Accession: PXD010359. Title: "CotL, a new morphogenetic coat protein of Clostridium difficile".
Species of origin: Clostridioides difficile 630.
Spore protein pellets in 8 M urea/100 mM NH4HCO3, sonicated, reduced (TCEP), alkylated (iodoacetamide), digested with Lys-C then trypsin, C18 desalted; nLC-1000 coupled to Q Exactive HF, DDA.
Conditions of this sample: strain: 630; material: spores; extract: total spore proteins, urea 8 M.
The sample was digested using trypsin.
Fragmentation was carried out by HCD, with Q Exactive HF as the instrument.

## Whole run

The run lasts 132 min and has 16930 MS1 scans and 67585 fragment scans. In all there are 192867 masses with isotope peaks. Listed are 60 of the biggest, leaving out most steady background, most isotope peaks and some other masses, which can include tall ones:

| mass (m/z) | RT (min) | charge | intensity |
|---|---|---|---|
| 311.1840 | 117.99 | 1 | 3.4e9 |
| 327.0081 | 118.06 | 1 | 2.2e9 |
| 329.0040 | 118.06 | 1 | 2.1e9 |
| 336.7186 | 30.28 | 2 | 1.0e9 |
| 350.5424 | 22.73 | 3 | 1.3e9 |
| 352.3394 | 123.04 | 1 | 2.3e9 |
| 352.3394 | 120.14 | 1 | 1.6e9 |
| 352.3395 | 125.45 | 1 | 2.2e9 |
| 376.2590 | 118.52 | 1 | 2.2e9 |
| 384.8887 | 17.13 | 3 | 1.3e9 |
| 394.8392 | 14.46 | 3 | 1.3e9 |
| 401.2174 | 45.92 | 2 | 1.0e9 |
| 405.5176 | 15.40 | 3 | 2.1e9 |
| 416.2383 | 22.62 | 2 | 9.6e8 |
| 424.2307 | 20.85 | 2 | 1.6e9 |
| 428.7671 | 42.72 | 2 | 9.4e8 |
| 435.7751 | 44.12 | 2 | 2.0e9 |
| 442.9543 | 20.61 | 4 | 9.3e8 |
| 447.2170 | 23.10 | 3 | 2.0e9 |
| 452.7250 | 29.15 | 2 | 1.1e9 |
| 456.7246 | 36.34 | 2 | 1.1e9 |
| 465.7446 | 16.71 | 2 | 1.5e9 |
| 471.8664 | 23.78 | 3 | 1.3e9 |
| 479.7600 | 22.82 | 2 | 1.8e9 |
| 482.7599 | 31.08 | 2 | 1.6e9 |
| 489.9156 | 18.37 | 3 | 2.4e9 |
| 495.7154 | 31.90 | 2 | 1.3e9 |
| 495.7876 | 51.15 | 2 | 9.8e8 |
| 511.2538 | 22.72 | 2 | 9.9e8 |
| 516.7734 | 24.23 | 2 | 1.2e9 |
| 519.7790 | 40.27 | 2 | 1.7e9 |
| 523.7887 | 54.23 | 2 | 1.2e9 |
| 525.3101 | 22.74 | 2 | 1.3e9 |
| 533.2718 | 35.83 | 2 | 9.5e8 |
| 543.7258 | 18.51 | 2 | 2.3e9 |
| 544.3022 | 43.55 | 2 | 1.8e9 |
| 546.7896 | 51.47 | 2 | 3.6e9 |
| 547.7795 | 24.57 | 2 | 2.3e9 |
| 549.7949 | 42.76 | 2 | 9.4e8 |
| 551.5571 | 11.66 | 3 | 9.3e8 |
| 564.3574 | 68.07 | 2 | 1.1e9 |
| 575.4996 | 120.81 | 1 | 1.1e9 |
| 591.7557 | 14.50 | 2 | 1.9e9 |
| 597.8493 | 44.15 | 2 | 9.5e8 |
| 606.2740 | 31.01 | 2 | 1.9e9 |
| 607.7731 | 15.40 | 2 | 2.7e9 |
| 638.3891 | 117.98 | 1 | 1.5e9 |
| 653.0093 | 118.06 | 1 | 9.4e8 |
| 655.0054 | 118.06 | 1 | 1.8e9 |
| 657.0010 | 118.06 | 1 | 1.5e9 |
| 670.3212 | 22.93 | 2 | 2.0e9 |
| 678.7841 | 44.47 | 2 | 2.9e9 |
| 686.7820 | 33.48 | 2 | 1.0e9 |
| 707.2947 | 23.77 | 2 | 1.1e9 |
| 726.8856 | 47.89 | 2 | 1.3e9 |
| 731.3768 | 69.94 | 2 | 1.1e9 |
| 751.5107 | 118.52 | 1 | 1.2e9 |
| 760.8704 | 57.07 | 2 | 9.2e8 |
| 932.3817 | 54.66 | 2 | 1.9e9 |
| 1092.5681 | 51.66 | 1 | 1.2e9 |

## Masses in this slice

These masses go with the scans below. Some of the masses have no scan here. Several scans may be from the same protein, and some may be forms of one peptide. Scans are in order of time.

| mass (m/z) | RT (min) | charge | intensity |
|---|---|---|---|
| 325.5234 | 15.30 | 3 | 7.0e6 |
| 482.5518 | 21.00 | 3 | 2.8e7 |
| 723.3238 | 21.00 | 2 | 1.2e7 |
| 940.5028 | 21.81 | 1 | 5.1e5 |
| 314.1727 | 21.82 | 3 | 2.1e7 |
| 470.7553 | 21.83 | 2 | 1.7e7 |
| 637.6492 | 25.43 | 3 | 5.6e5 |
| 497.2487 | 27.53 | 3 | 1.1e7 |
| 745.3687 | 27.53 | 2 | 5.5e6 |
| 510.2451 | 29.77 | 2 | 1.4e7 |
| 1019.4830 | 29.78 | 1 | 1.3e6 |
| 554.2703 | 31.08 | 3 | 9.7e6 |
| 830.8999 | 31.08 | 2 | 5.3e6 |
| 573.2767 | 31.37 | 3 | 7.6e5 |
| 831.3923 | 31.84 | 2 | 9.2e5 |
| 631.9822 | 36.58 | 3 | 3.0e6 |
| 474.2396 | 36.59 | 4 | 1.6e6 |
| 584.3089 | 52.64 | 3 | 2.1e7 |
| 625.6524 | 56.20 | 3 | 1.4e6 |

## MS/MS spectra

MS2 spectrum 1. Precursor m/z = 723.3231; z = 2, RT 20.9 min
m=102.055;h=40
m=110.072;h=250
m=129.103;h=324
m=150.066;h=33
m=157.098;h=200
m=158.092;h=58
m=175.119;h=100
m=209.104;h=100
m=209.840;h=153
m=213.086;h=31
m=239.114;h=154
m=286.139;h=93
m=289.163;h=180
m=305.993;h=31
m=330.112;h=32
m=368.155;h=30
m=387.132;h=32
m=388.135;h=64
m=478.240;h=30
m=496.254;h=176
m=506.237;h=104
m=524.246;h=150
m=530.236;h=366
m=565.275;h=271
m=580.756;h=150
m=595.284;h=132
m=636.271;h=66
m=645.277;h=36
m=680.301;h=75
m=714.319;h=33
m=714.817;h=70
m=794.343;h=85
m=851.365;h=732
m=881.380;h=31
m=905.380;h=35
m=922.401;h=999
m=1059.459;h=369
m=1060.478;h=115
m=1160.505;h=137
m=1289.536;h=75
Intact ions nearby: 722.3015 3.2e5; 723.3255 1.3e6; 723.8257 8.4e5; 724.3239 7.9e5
Call: GVETHAGNDFEGGR (confident)
From: Glutamate carboxypeptidase, M20 family (CD630_28220, Q183Q5)
Fragment annotation:
- imm(E), 102.055
- imm(H), 110.072
- a2, 129.103
- b2, 157.098
- y1-NH3, 158.092
- y1, 175.119
- int HA, 209.104
- int TH, 239.114
- b3, 286.139
- y3, 289.163
- int ETH, 368.155
- a5, 496.254
- b5-H2O, 506.237
- b5, 524.246
- y10++, 530.236
- y5, 565.275
- y11++, 580.756
- b6, 595.284
- b13++, 636.271
- y12++, 645.277
- y6, 680.301
- p-H2O++, 714.319
- p-NH3++, 714.817
- y7, 794.343
- y8, 851.365
- b9, 881.380
- y9-NH3, 905.380
- y9, 922.401
- y10, 1059.459
- y11, 1160.505
- y12, 1289.536

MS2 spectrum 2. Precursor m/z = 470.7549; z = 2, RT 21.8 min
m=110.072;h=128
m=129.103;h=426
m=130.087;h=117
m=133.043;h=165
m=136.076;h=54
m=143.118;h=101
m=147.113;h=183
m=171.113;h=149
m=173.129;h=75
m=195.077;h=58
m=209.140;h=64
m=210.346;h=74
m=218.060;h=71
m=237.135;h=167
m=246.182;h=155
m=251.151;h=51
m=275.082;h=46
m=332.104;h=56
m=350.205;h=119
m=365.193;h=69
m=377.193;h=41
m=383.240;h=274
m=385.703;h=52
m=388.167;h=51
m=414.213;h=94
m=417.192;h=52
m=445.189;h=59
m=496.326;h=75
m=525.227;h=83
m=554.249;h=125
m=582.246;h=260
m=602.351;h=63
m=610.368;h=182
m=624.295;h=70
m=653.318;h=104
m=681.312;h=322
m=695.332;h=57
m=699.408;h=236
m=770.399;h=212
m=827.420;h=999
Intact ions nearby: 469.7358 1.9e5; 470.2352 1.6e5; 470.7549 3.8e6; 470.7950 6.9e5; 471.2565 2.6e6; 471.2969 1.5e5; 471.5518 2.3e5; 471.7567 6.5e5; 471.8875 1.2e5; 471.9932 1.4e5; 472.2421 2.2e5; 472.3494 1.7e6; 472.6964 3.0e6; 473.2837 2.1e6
Call: IGC[+57.0215]NIHVK (confident)
From: Glutamate carboxypeptidase, M20 family (CD630_28220, Q183Q5)
Fragment annotation:
- imm(H), 110.072
- y1-H2O, 129.103
- y1-NH3, 130.087
- imm(C(cam)), 133.043
- a2, 143.118
- y1, 147.113
- b2, 171.113
- int HV-CO, 209.140
- int GC[+57.0215], 218.060
- int HV, 237.135
- y2, 246.182
- int IH, 251.151
- int C[+57.0215]N, 275.082
- int GC[+57.0215]N, 332.104
- int NIH, 365.193
- y6-NH3++, 377.193
- y3, 383.240
- y6++, 385.703
- int C[+57.0215]NI, 388.167
- y7++, 414.213
- a4, 417.192
- b4, 445.189
- y4, 496.326
- int C[+57.0215]NIH, 525.227
- y5, 610.368
- b6, 695.332
- y6, 770.399
- y7, 827.420

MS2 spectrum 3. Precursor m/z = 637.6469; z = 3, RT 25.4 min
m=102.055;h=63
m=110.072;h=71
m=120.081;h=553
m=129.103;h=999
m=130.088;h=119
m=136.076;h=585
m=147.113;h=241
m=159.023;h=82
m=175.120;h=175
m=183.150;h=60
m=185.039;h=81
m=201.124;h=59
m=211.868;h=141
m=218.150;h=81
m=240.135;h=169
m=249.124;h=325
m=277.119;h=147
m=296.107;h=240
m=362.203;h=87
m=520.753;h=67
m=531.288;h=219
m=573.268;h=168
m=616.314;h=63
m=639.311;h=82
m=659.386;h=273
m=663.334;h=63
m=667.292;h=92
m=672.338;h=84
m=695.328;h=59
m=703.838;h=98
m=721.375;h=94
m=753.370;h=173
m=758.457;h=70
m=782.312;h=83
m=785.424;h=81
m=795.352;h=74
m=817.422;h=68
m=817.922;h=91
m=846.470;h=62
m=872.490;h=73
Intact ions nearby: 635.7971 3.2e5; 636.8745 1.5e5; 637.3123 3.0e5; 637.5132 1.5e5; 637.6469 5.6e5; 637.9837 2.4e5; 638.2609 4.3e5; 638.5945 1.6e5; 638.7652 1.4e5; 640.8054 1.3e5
Call: FEKVEEM[+15.9949]ENVKEQVR picked at isotope +1 (confident)
From: Glutamate carboxypeptidase, M20 family (CD630_28220, Q183Q5)
Fragment annotation:
- imm(E), 102.055
- imm(F), 120.081
- y1, 175.120
- a2, 249.124
- b2, 277.119
- y4, 531.288
- y10++, 639.311
- y5, 659.386
- y11-NH3++, 695.328
- y11++, 703.838
- y12-CH4SO++, 721.375
- y12++, 753.370
- y6, 758.457
- y13++, 817.422
- y13++ iso1, 817.922
- y7, 872.490

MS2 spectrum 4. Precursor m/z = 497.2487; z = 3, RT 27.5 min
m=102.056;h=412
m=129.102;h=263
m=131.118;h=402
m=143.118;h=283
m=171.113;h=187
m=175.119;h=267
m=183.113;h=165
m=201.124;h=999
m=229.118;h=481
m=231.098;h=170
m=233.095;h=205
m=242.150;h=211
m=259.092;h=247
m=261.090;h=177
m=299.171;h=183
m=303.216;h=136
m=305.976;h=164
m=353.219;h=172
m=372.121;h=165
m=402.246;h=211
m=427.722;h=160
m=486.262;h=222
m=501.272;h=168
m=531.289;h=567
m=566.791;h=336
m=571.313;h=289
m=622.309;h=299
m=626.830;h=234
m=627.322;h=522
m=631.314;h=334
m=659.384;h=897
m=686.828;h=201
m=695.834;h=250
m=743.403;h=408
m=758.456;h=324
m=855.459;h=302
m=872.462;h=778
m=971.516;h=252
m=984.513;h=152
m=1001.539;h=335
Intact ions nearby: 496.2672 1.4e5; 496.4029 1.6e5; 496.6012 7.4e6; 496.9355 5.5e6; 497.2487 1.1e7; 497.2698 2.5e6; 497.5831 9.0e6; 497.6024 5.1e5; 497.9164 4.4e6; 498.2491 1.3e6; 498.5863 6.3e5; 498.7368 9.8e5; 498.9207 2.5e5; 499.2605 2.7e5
Call: VEEMENVKEQVR (confident)
From: Glutamate carboxypeptidase, M20 family (CD630_28220, Q183Q5)
Fragment annotation:
- imm(E), 102.056
- y1, 175.119
- a2, 201.124
- b2, 229.118
- int EE-CO, 231.098
- int EM-CO, 233.095
- int EE, 259.092
- int EM, 261.090
- y3, 402.246
- y8++, 501.272
- y4, 531.289
- y9++, 566.791
- y10-H2O++, 622.309
- y10++, 631.314
- y5, 659.384
- y11-H2O++, 686.828
- y11++, 695.834
- y6, 758.456
- y8-NH3, 984.513
- y8, 1001.539

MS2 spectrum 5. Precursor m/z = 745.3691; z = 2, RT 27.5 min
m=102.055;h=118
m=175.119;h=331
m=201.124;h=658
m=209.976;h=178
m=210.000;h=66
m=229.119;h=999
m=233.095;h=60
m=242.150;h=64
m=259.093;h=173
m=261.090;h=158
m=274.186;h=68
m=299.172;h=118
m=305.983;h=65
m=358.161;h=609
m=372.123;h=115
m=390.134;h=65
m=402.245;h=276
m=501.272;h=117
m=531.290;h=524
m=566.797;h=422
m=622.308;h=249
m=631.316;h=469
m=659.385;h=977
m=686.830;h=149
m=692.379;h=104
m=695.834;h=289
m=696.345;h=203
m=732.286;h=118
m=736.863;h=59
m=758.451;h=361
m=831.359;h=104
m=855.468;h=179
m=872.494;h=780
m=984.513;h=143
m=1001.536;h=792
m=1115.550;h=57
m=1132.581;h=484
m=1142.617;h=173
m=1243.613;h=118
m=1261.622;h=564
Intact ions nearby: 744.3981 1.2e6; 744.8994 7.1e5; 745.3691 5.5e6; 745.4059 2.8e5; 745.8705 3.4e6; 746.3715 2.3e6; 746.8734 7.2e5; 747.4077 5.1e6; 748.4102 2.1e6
The same neutral mass as scan 4, at another charge and at about the same time. Recurring here: that scan's y4, y5, y6, y8, y8++, y9++, y10++ and y11++.
Call: VEEMENVKEQVR (confident)
From: Glutamate carboxypeptidase, M20 family (CD630_28220, Q183Q5)
Fragment annotation:
- imm(E), 102.055
- y1, 175.119
- a2, 201.124
- b2, 229.119
- int EM-CO, 233.095
- int EE, 259.093
- int EM, 261.090
- y2, 274.186
- b3, 358.161
- int EEM-H2O, 372.123
- int EEM, 390.134
- y3, 402.245
- y8++, 501.272
- y4, 531.290
- y9++, 566.797
- y10-H2O++, 622.308
- y10++, 631.316
- y5, 659.385
- y11-H2O++, 686.830
- y11++, 695.834
- b6, 732.286
- p-NH3++, 736.863
- y6, 758.451
- b7, 831.359
- y7-NH3, 855.468
- y7, 872.494
- y8-NH3, 984.513
- y8, 1001.536
- y9-NH3, 1115.550
- y9, 1132.581
- y10-H2O, 1243.613
- y10, 1261.622

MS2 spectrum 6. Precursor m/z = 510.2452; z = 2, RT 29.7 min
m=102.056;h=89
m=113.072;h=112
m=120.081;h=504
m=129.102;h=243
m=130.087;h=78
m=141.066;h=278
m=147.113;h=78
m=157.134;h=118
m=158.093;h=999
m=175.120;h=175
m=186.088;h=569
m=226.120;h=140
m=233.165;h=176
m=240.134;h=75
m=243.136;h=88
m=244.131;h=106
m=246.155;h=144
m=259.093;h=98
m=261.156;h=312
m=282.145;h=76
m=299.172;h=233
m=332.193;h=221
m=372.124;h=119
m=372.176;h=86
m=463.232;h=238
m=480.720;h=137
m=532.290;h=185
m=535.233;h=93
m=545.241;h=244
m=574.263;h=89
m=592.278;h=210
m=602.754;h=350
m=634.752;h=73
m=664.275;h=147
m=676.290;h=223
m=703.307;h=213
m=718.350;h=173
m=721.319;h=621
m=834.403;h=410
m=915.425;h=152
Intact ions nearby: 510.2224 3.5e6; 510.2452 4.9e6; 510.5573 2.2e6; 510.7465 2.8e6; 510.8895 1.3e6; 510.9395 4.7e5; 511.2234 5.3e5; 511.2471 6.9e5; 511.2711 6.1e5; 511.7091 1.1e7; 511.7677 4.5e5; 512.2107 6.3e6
Call: NAIEEMANK (confident)
From: Glutamate carboxypeptidase, M20 family (CD630_28220, Q183Q5)
Fragment annotation:
- imm(E), 102.056
- y1-H2O, 129.102
- y1-NH3, 130.087
- y1, 147.113
- a2, 158.093
- b2, 186.088
- int IE, 243.136
- y2-NH3, 244.131
- int EE, 259.093
- y2, 261.156
- b3-NH3, 282.145
- b3, 299.172
- y3, 332.193
- int IEE, 372.176
- y4, 463.232
- y5-H2O, 574.263
- y5, 592.278
- y6-H2O, 703.307
- y6, 721.319
- y7, 834.403

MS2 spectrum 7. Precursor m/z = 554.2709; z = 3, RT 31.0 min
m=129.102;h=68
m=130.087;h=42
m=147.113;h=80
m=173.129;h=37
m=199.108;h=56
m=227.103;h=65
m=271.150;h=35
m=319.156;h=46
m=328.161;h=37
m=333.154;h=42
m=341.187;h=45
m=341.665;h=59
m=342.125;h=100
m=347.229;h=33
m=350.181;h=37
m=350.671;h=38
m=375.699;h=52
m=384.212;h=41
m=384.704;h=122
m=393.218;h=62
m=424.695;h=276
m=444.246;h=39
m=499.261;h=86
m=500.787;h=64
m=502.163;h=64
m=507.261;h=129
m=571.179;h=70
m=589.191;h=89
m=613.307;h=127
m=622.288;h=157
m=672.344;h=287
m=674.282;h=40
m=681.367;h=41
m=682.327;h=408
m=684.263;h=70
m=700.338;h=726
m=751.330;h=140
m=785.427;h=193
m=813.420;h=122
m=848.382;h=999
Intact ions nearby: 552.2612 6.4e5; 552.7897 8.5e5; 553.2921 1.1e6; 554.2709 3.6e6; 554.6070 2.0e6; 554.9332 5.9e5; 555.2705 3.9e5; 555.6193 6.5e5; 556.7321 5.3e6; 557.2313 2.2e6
Call: GGRVENSIPEDC[+57.0215]SIK (confident)
From: Glutamate carboxypeptidase, M20 family (CD630_28220, Q183Q5)
Fragment annotation:
- y1-H2O, 129.102
- y1-NH3, 130.087
- y1, 147.113
- int PE-CO, 199.108
- int PE, 227.103
- b3, 271.150
- b7-H2O++, 341.665
- y3, 347.229
- b7++, 350.671
- y7++, 424.695
- b5, 499.261
- int PEDC[+57.0215], 502.163
- y4, 507.261
- int PEDC[+57.0215]S, 589.191
- b6, 613.307
- y5, 622.288
- a7, 672.344
- b7-H2O, 682.327
- b7, 700.338
- y6, 751.330
- a8, 785.427
- b8, 813.420
- y7, 848.382

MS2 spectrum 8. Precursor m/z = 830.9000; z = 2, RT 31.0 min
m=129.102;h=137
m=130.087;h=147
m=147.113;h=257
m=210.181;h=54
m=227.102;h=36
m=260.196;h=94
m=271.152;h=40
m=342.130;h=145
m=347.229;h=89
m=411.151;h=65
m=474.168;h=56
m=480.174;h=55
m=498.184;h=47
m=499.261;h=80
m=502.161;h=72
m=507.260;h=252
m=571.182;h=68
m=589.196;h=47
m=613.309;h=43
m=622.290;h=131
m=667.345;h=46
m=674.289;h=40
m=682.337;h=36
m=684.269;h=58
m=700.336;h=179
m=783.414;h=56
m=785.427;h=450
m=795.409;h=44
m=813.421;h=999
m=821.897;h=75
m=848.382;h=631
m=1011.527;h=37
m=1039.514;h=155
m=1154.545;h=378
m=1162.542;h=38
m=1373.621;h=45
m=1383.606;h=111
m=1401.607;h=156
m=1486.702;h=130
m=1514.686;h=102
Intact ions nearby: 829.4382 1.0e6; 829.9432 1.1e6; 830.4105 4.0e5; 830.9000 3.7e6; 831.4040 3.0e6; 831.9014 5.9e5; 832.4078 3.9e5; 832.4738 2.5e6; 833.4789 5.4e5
Same neutral mass as scan 7, in a different charge state and at about the same time. Recurring here: that scan's b6, b7, b8, y1, y3, y4, y5 and y7.
Call: GGRVENSIPEDC[+57.0215]SIK (confident)
From: Glutamate carboxypeptidase, M20 family (CD630_28220, Q183Q5)
Fragment annotation:
- y1-H2O, 129.102
- y1-NH3, 130.087
- y1, 147.113
- int PE, 227.102
- y2, 260.196
- b3, 271.152
- int PED, 342.130
- y3, 347.229
- b5, 499.261
- int PEDC[+57.0215], 502.161
- y4, 507.260
- int PEDC[+57.0215]S, 589.196
- b6, 613.309
- y5, 622.290
- b7, 700.336
- a8, 785.427
- b8-H2O, 795.409
- b8, 813.421
- p-H2O++, 821.897
- y7, 848.382
- a10, 1011.527
- b10, 1039.514
- b11, 1154.545
- y10, 1162.542
- y12-NH3, 1373.621
- b13-H2O, 1383.606
- b13, 1401.607
- a14, 1486.702
- b14, 1514.686

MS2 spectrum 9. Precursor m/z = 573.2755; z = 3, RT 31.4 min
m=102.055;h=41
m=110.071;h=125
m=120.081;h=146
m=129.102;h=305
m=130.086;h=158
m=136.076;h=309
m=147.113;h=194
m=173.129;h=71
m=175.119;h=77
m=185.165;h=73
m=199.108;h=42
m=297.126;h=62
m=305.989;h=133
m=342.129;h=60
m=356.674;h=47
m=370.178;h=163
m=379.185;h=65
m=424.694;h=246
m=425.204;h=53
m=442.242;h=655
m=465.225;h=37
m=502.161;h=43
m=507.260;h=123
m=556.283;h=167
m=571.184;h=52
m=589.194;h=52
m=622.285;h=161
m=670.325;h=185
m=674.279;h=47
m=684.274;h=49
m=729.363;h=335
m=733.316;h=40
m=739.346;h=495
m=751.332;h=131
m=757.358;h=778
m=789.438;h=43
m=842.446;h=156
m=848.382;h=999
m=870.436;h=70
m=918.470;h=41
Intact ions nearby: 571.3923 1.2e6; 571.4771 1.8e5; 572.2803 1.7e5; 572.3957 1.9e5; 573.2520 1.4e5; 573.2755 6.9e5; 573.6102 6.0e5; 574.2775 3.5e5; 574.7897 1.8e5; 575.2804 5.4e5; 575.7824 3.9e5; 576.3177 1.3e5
Relative to scan 7, this peptide measures about 57.01 Da heavier. Shared peaks include scan 7's y1, y4, y5, y6, y7 and y7++. Moved by the same mass, divided by the ion's charge: scan 7's b5 to 556.283, b6 to 670.325, b7 to 757.358, b7++ to 379.185, b8 to 870.436.
Call: [+57.0215]-GGRVENSIPEDC[+57.0215]SIK (likely); or GGRVE[+57.0215]NSIPEDC[+57.0215]SIK (unlikely)
From: Glutamate carboxypeptidase, M20 family (CD630_28220, Q183Q5), if the peptide is right
Fragment annotation, assuming the first:
- imm(E), 102.055
- y1-H2O, 129.102
- y1-NH3, 130.086
- y1, 147.113
- int PED, 342.129
- b7-H2O++, 370.178
- b7++, 379.185
- y7++, 424.694
- int GRVE, 442.242
- int PEDC[+57.0215], 502.161
- y4, 507.260
- b5, 556.283
- int PEDC[+57.0215]S, 589.194
- y5, 622.285
- b6, 670.325
- a7, 729.363
- y6-H2O, 733.316
- b7-H2O, 739.346
- y6, 751.332
- b7, 757.358
- a8, 842.446
- y7, 848.382
- b8, 870.436

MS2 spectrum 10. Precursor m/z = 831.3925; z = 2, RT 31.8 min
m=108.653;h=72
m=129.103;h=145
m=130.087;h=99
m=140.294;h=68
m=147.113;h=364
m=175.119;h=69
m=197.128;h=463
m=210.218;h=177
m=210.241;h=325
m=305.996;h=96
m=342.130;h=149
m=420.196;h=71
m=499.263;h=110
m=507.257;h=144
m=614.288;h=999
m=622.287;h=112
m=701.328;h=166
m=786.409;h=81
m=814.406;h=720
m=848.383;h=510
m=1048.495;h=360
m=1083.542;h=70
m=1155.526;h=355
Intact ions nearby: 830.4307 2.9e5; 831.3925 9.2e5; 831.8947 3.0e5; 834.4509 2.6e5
Relative to scan 7, this peptide measures about 0.98 Da heavier. Recurring here: scan 7's b5, y1, y4, y5 and y7. Moved by the same mass: that scan's b6 to 614.288, b7 to 701.328, b8 to 814.406.
Call: GGRVEN[+0.9840]SIPEDC[+57.0215]SIK (confident)
From: Glutamate carboxypeptidase, M20 family (CD630_28220, Q183Q5)
Fragment annotation:
- y1-H2O, 129.103
- y1-NH3, 130.087
- y1, 147.113
- int PED, 342.130
- b5, 499.263
- y4, 507.257
- b6, 614.288
- y5, 622.287
- b7, 701.328
- a8, 786.409
- b8, 814.406
- y7, 848.383
- y9, 1048.495
- b11, 1155.526

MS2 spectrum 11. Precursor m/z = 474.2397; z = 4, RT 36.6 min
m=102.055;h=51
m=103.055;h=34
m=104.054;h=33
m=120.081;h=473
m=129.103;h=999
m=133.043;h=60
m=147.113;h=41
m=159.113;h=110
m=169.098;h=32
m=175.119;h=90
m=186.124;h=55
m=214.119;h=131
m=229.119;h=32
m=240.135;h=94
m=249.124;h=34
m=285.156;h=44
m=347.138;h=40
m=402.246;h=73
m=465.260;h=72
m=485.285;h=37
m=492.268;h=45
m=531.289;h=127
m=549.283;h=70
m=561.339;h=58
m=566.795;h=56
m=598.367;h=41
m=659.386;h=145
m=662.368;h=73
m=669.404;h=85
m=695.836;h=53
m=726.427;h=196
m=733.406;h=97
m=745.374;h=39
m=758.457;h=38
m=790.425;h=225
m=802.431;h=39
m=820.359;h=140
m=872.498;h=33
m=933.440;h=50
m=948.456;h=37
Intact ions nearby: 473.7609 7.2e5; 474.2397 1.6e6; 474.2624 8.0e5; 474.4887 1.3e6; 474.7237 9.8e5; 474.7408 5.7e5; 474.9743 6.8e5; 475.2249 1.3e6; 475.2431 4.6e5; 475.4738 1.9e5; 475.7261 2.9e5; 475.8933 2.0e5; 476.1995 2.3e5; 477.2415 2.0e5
Compared with scan 4, this peptide measures about 404.21 Da heavier. Shared peaks include that scan's y1, y3, y4, y5, y6, y9++ and y11++.
Call: FEKVEEMENVKEQVR (confident)
From: Glutamate carboxypeptidase, M20 family (CD630_28220, Q183Q5)
Fragment annotation:
- imm(E), 102.055
- imm(M), 104.054
- imm(F), 120.081
- y1, 175.119
- a2, 249.124
- y3, 402.246
- y8-H2O++, 492.268
- y4, 531.289
- y9++, 566.795
- y5, 659.386
- y11++, 695.836
- y12++, 745.374
- y6, 758.457
- y7, 872.498

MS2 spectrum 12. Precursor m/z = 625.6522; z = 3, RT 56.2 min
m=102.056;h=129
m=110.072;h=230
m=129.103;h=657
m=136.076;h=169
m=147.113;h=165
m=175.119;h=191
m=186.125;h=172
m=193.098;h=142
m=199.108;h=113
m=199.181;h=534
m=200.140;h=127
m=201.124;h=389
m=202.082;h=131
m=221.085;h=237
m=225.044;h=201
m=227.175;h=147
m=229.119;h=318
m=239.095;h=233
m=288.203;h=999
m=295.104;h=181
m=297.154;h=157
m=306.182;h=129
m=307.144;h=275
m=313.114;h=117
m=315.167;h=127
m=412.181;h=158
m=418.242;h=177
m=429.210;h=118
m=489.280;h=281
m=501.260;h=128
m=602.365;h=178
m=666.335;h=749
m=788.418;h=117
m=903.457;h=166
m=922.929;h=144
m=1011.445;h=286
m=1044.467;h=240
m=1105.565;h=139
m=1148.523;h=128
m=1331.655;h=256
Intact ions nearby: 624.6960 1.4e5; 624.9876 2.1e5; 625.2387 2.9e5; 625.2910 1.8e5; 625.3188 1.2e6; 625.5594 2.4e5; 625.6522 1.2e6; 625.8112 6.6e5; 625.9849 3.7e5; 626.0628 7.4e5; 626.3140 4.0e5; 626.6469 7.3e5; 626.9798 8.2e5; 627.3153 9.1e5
Call: VENSIPEDC[+57.0215]SIKVDLR picked at isotope +1 (probable)
From: Glutamate carboxypeptidase, M20 family (CD630_28220, Q183Q5)
Fragment annotation:
- imm(E), 102.056
- y1, 175.119
- a2, 201.124
- b2, 229.119
- y2, 288.203
- a3, 315.167
- b4-H2O, 412.181
- y11++, 666.335
- y9, 1105.565
- y11, 1331.655

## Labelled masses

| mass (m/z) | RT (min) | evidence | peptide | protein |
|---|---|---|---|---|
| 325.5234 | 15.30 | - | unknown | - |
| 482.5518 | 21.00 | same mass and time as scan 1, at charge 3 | GVETHAGNDFEGGR | Glutamate carboxypeptidase, M20 family (Q183Q5) |
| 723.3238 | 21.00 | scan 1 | GVETHAGNDFEGGR | Glutamate carboxypeptidase, M20 family (Q183Q5) |
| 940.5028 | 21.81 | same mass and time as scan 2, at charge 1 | IGC[+57.0215]NIHVK | Glutamate carboxypeptidase, M20 family (Q183Q5) |
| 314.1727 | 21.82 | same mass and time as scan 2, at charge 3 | IGC[+57.0215]NIHVK | Glutamate carboxypeptidase, M20 family (Q183Q5) |
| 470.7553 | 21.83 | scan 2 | IGC[+57.0215]NIHVK | Glutamate carboxypeptidase, M20 family (Q183Q5) |
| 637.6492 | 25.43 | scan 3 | FEKVEEM[+15.9949]ENVKEQVR picked at isotope +1 | Glutamate carboxypeptidase, M20 family (Q183Q5) |
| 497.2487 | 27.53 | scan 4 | VEEMENVKEQVR | Glutamate carboxypeptidase, M20 family (Q183Q5) |
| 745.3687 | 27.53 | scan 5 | VEEMENVKEQVR | Glutamate carboxypeptidase, M20 family (Q183Q5) |
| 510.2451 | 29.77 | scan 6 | NAIEEMANK | Glutamate carboxypeptidase, M20 family (Q183Q5) |
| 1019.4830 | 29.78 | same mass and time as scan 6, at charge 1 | NAIEEMANK | Glutamate carboxypeptidase, M20 family (Q183Q5) |
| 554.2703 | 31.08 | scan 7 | GGRVENSIPEDC[+57.0215]SIK | Glutamate carboxypeptidase, M20 family (Q183Q5) |
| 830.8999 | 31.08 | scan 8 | GGRVENSIPEDC[+57.0215]SIK | Glutamate carboxypeptidase, M20 family (Q183Q5) |
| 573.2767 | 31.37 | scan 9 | [+57.0215]-GGRVENSIPEDC[+57.0215]SIK (uncertain) | Glutamate carboxypeptidase, M20 family (Q183Q5), if the peptide is right |
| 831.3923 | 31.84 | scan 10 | GGRVEN[+0.9840]SIPEDC[+57.0215]SIK | Glutamate carboxypeptidase, M20 family (Q183Q5) |
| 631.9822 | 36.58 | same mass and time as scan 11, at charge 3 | FEKVEEMENVKEQVR | Glutamate carboxypeptidase, M20 family (Q183Q5) |
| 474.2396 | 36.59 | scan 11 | FEKVEEMENVKEQVR | Glutamate carboxypeptidase, M20 family (Q183Q5) |
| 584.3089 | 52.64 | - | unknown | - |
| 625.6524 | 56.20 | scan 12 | VENSIPEDC[+57.0215]SIKVDLR picked at isotope +1 | Glutamate carboxypeptidase, M20 family (Q183Q5) |

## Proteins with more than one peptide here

- Scans 1, 2, 3, 4, 5, 6, 7, 8, 10, 11 and 12: 7 peptides of Glutamate carboxypeptidase, M20 family (CD630_28220, Q183Q5). These scans cover residues 192-222 and 245-278 of its 390 residues. Scan 9 may belong here too.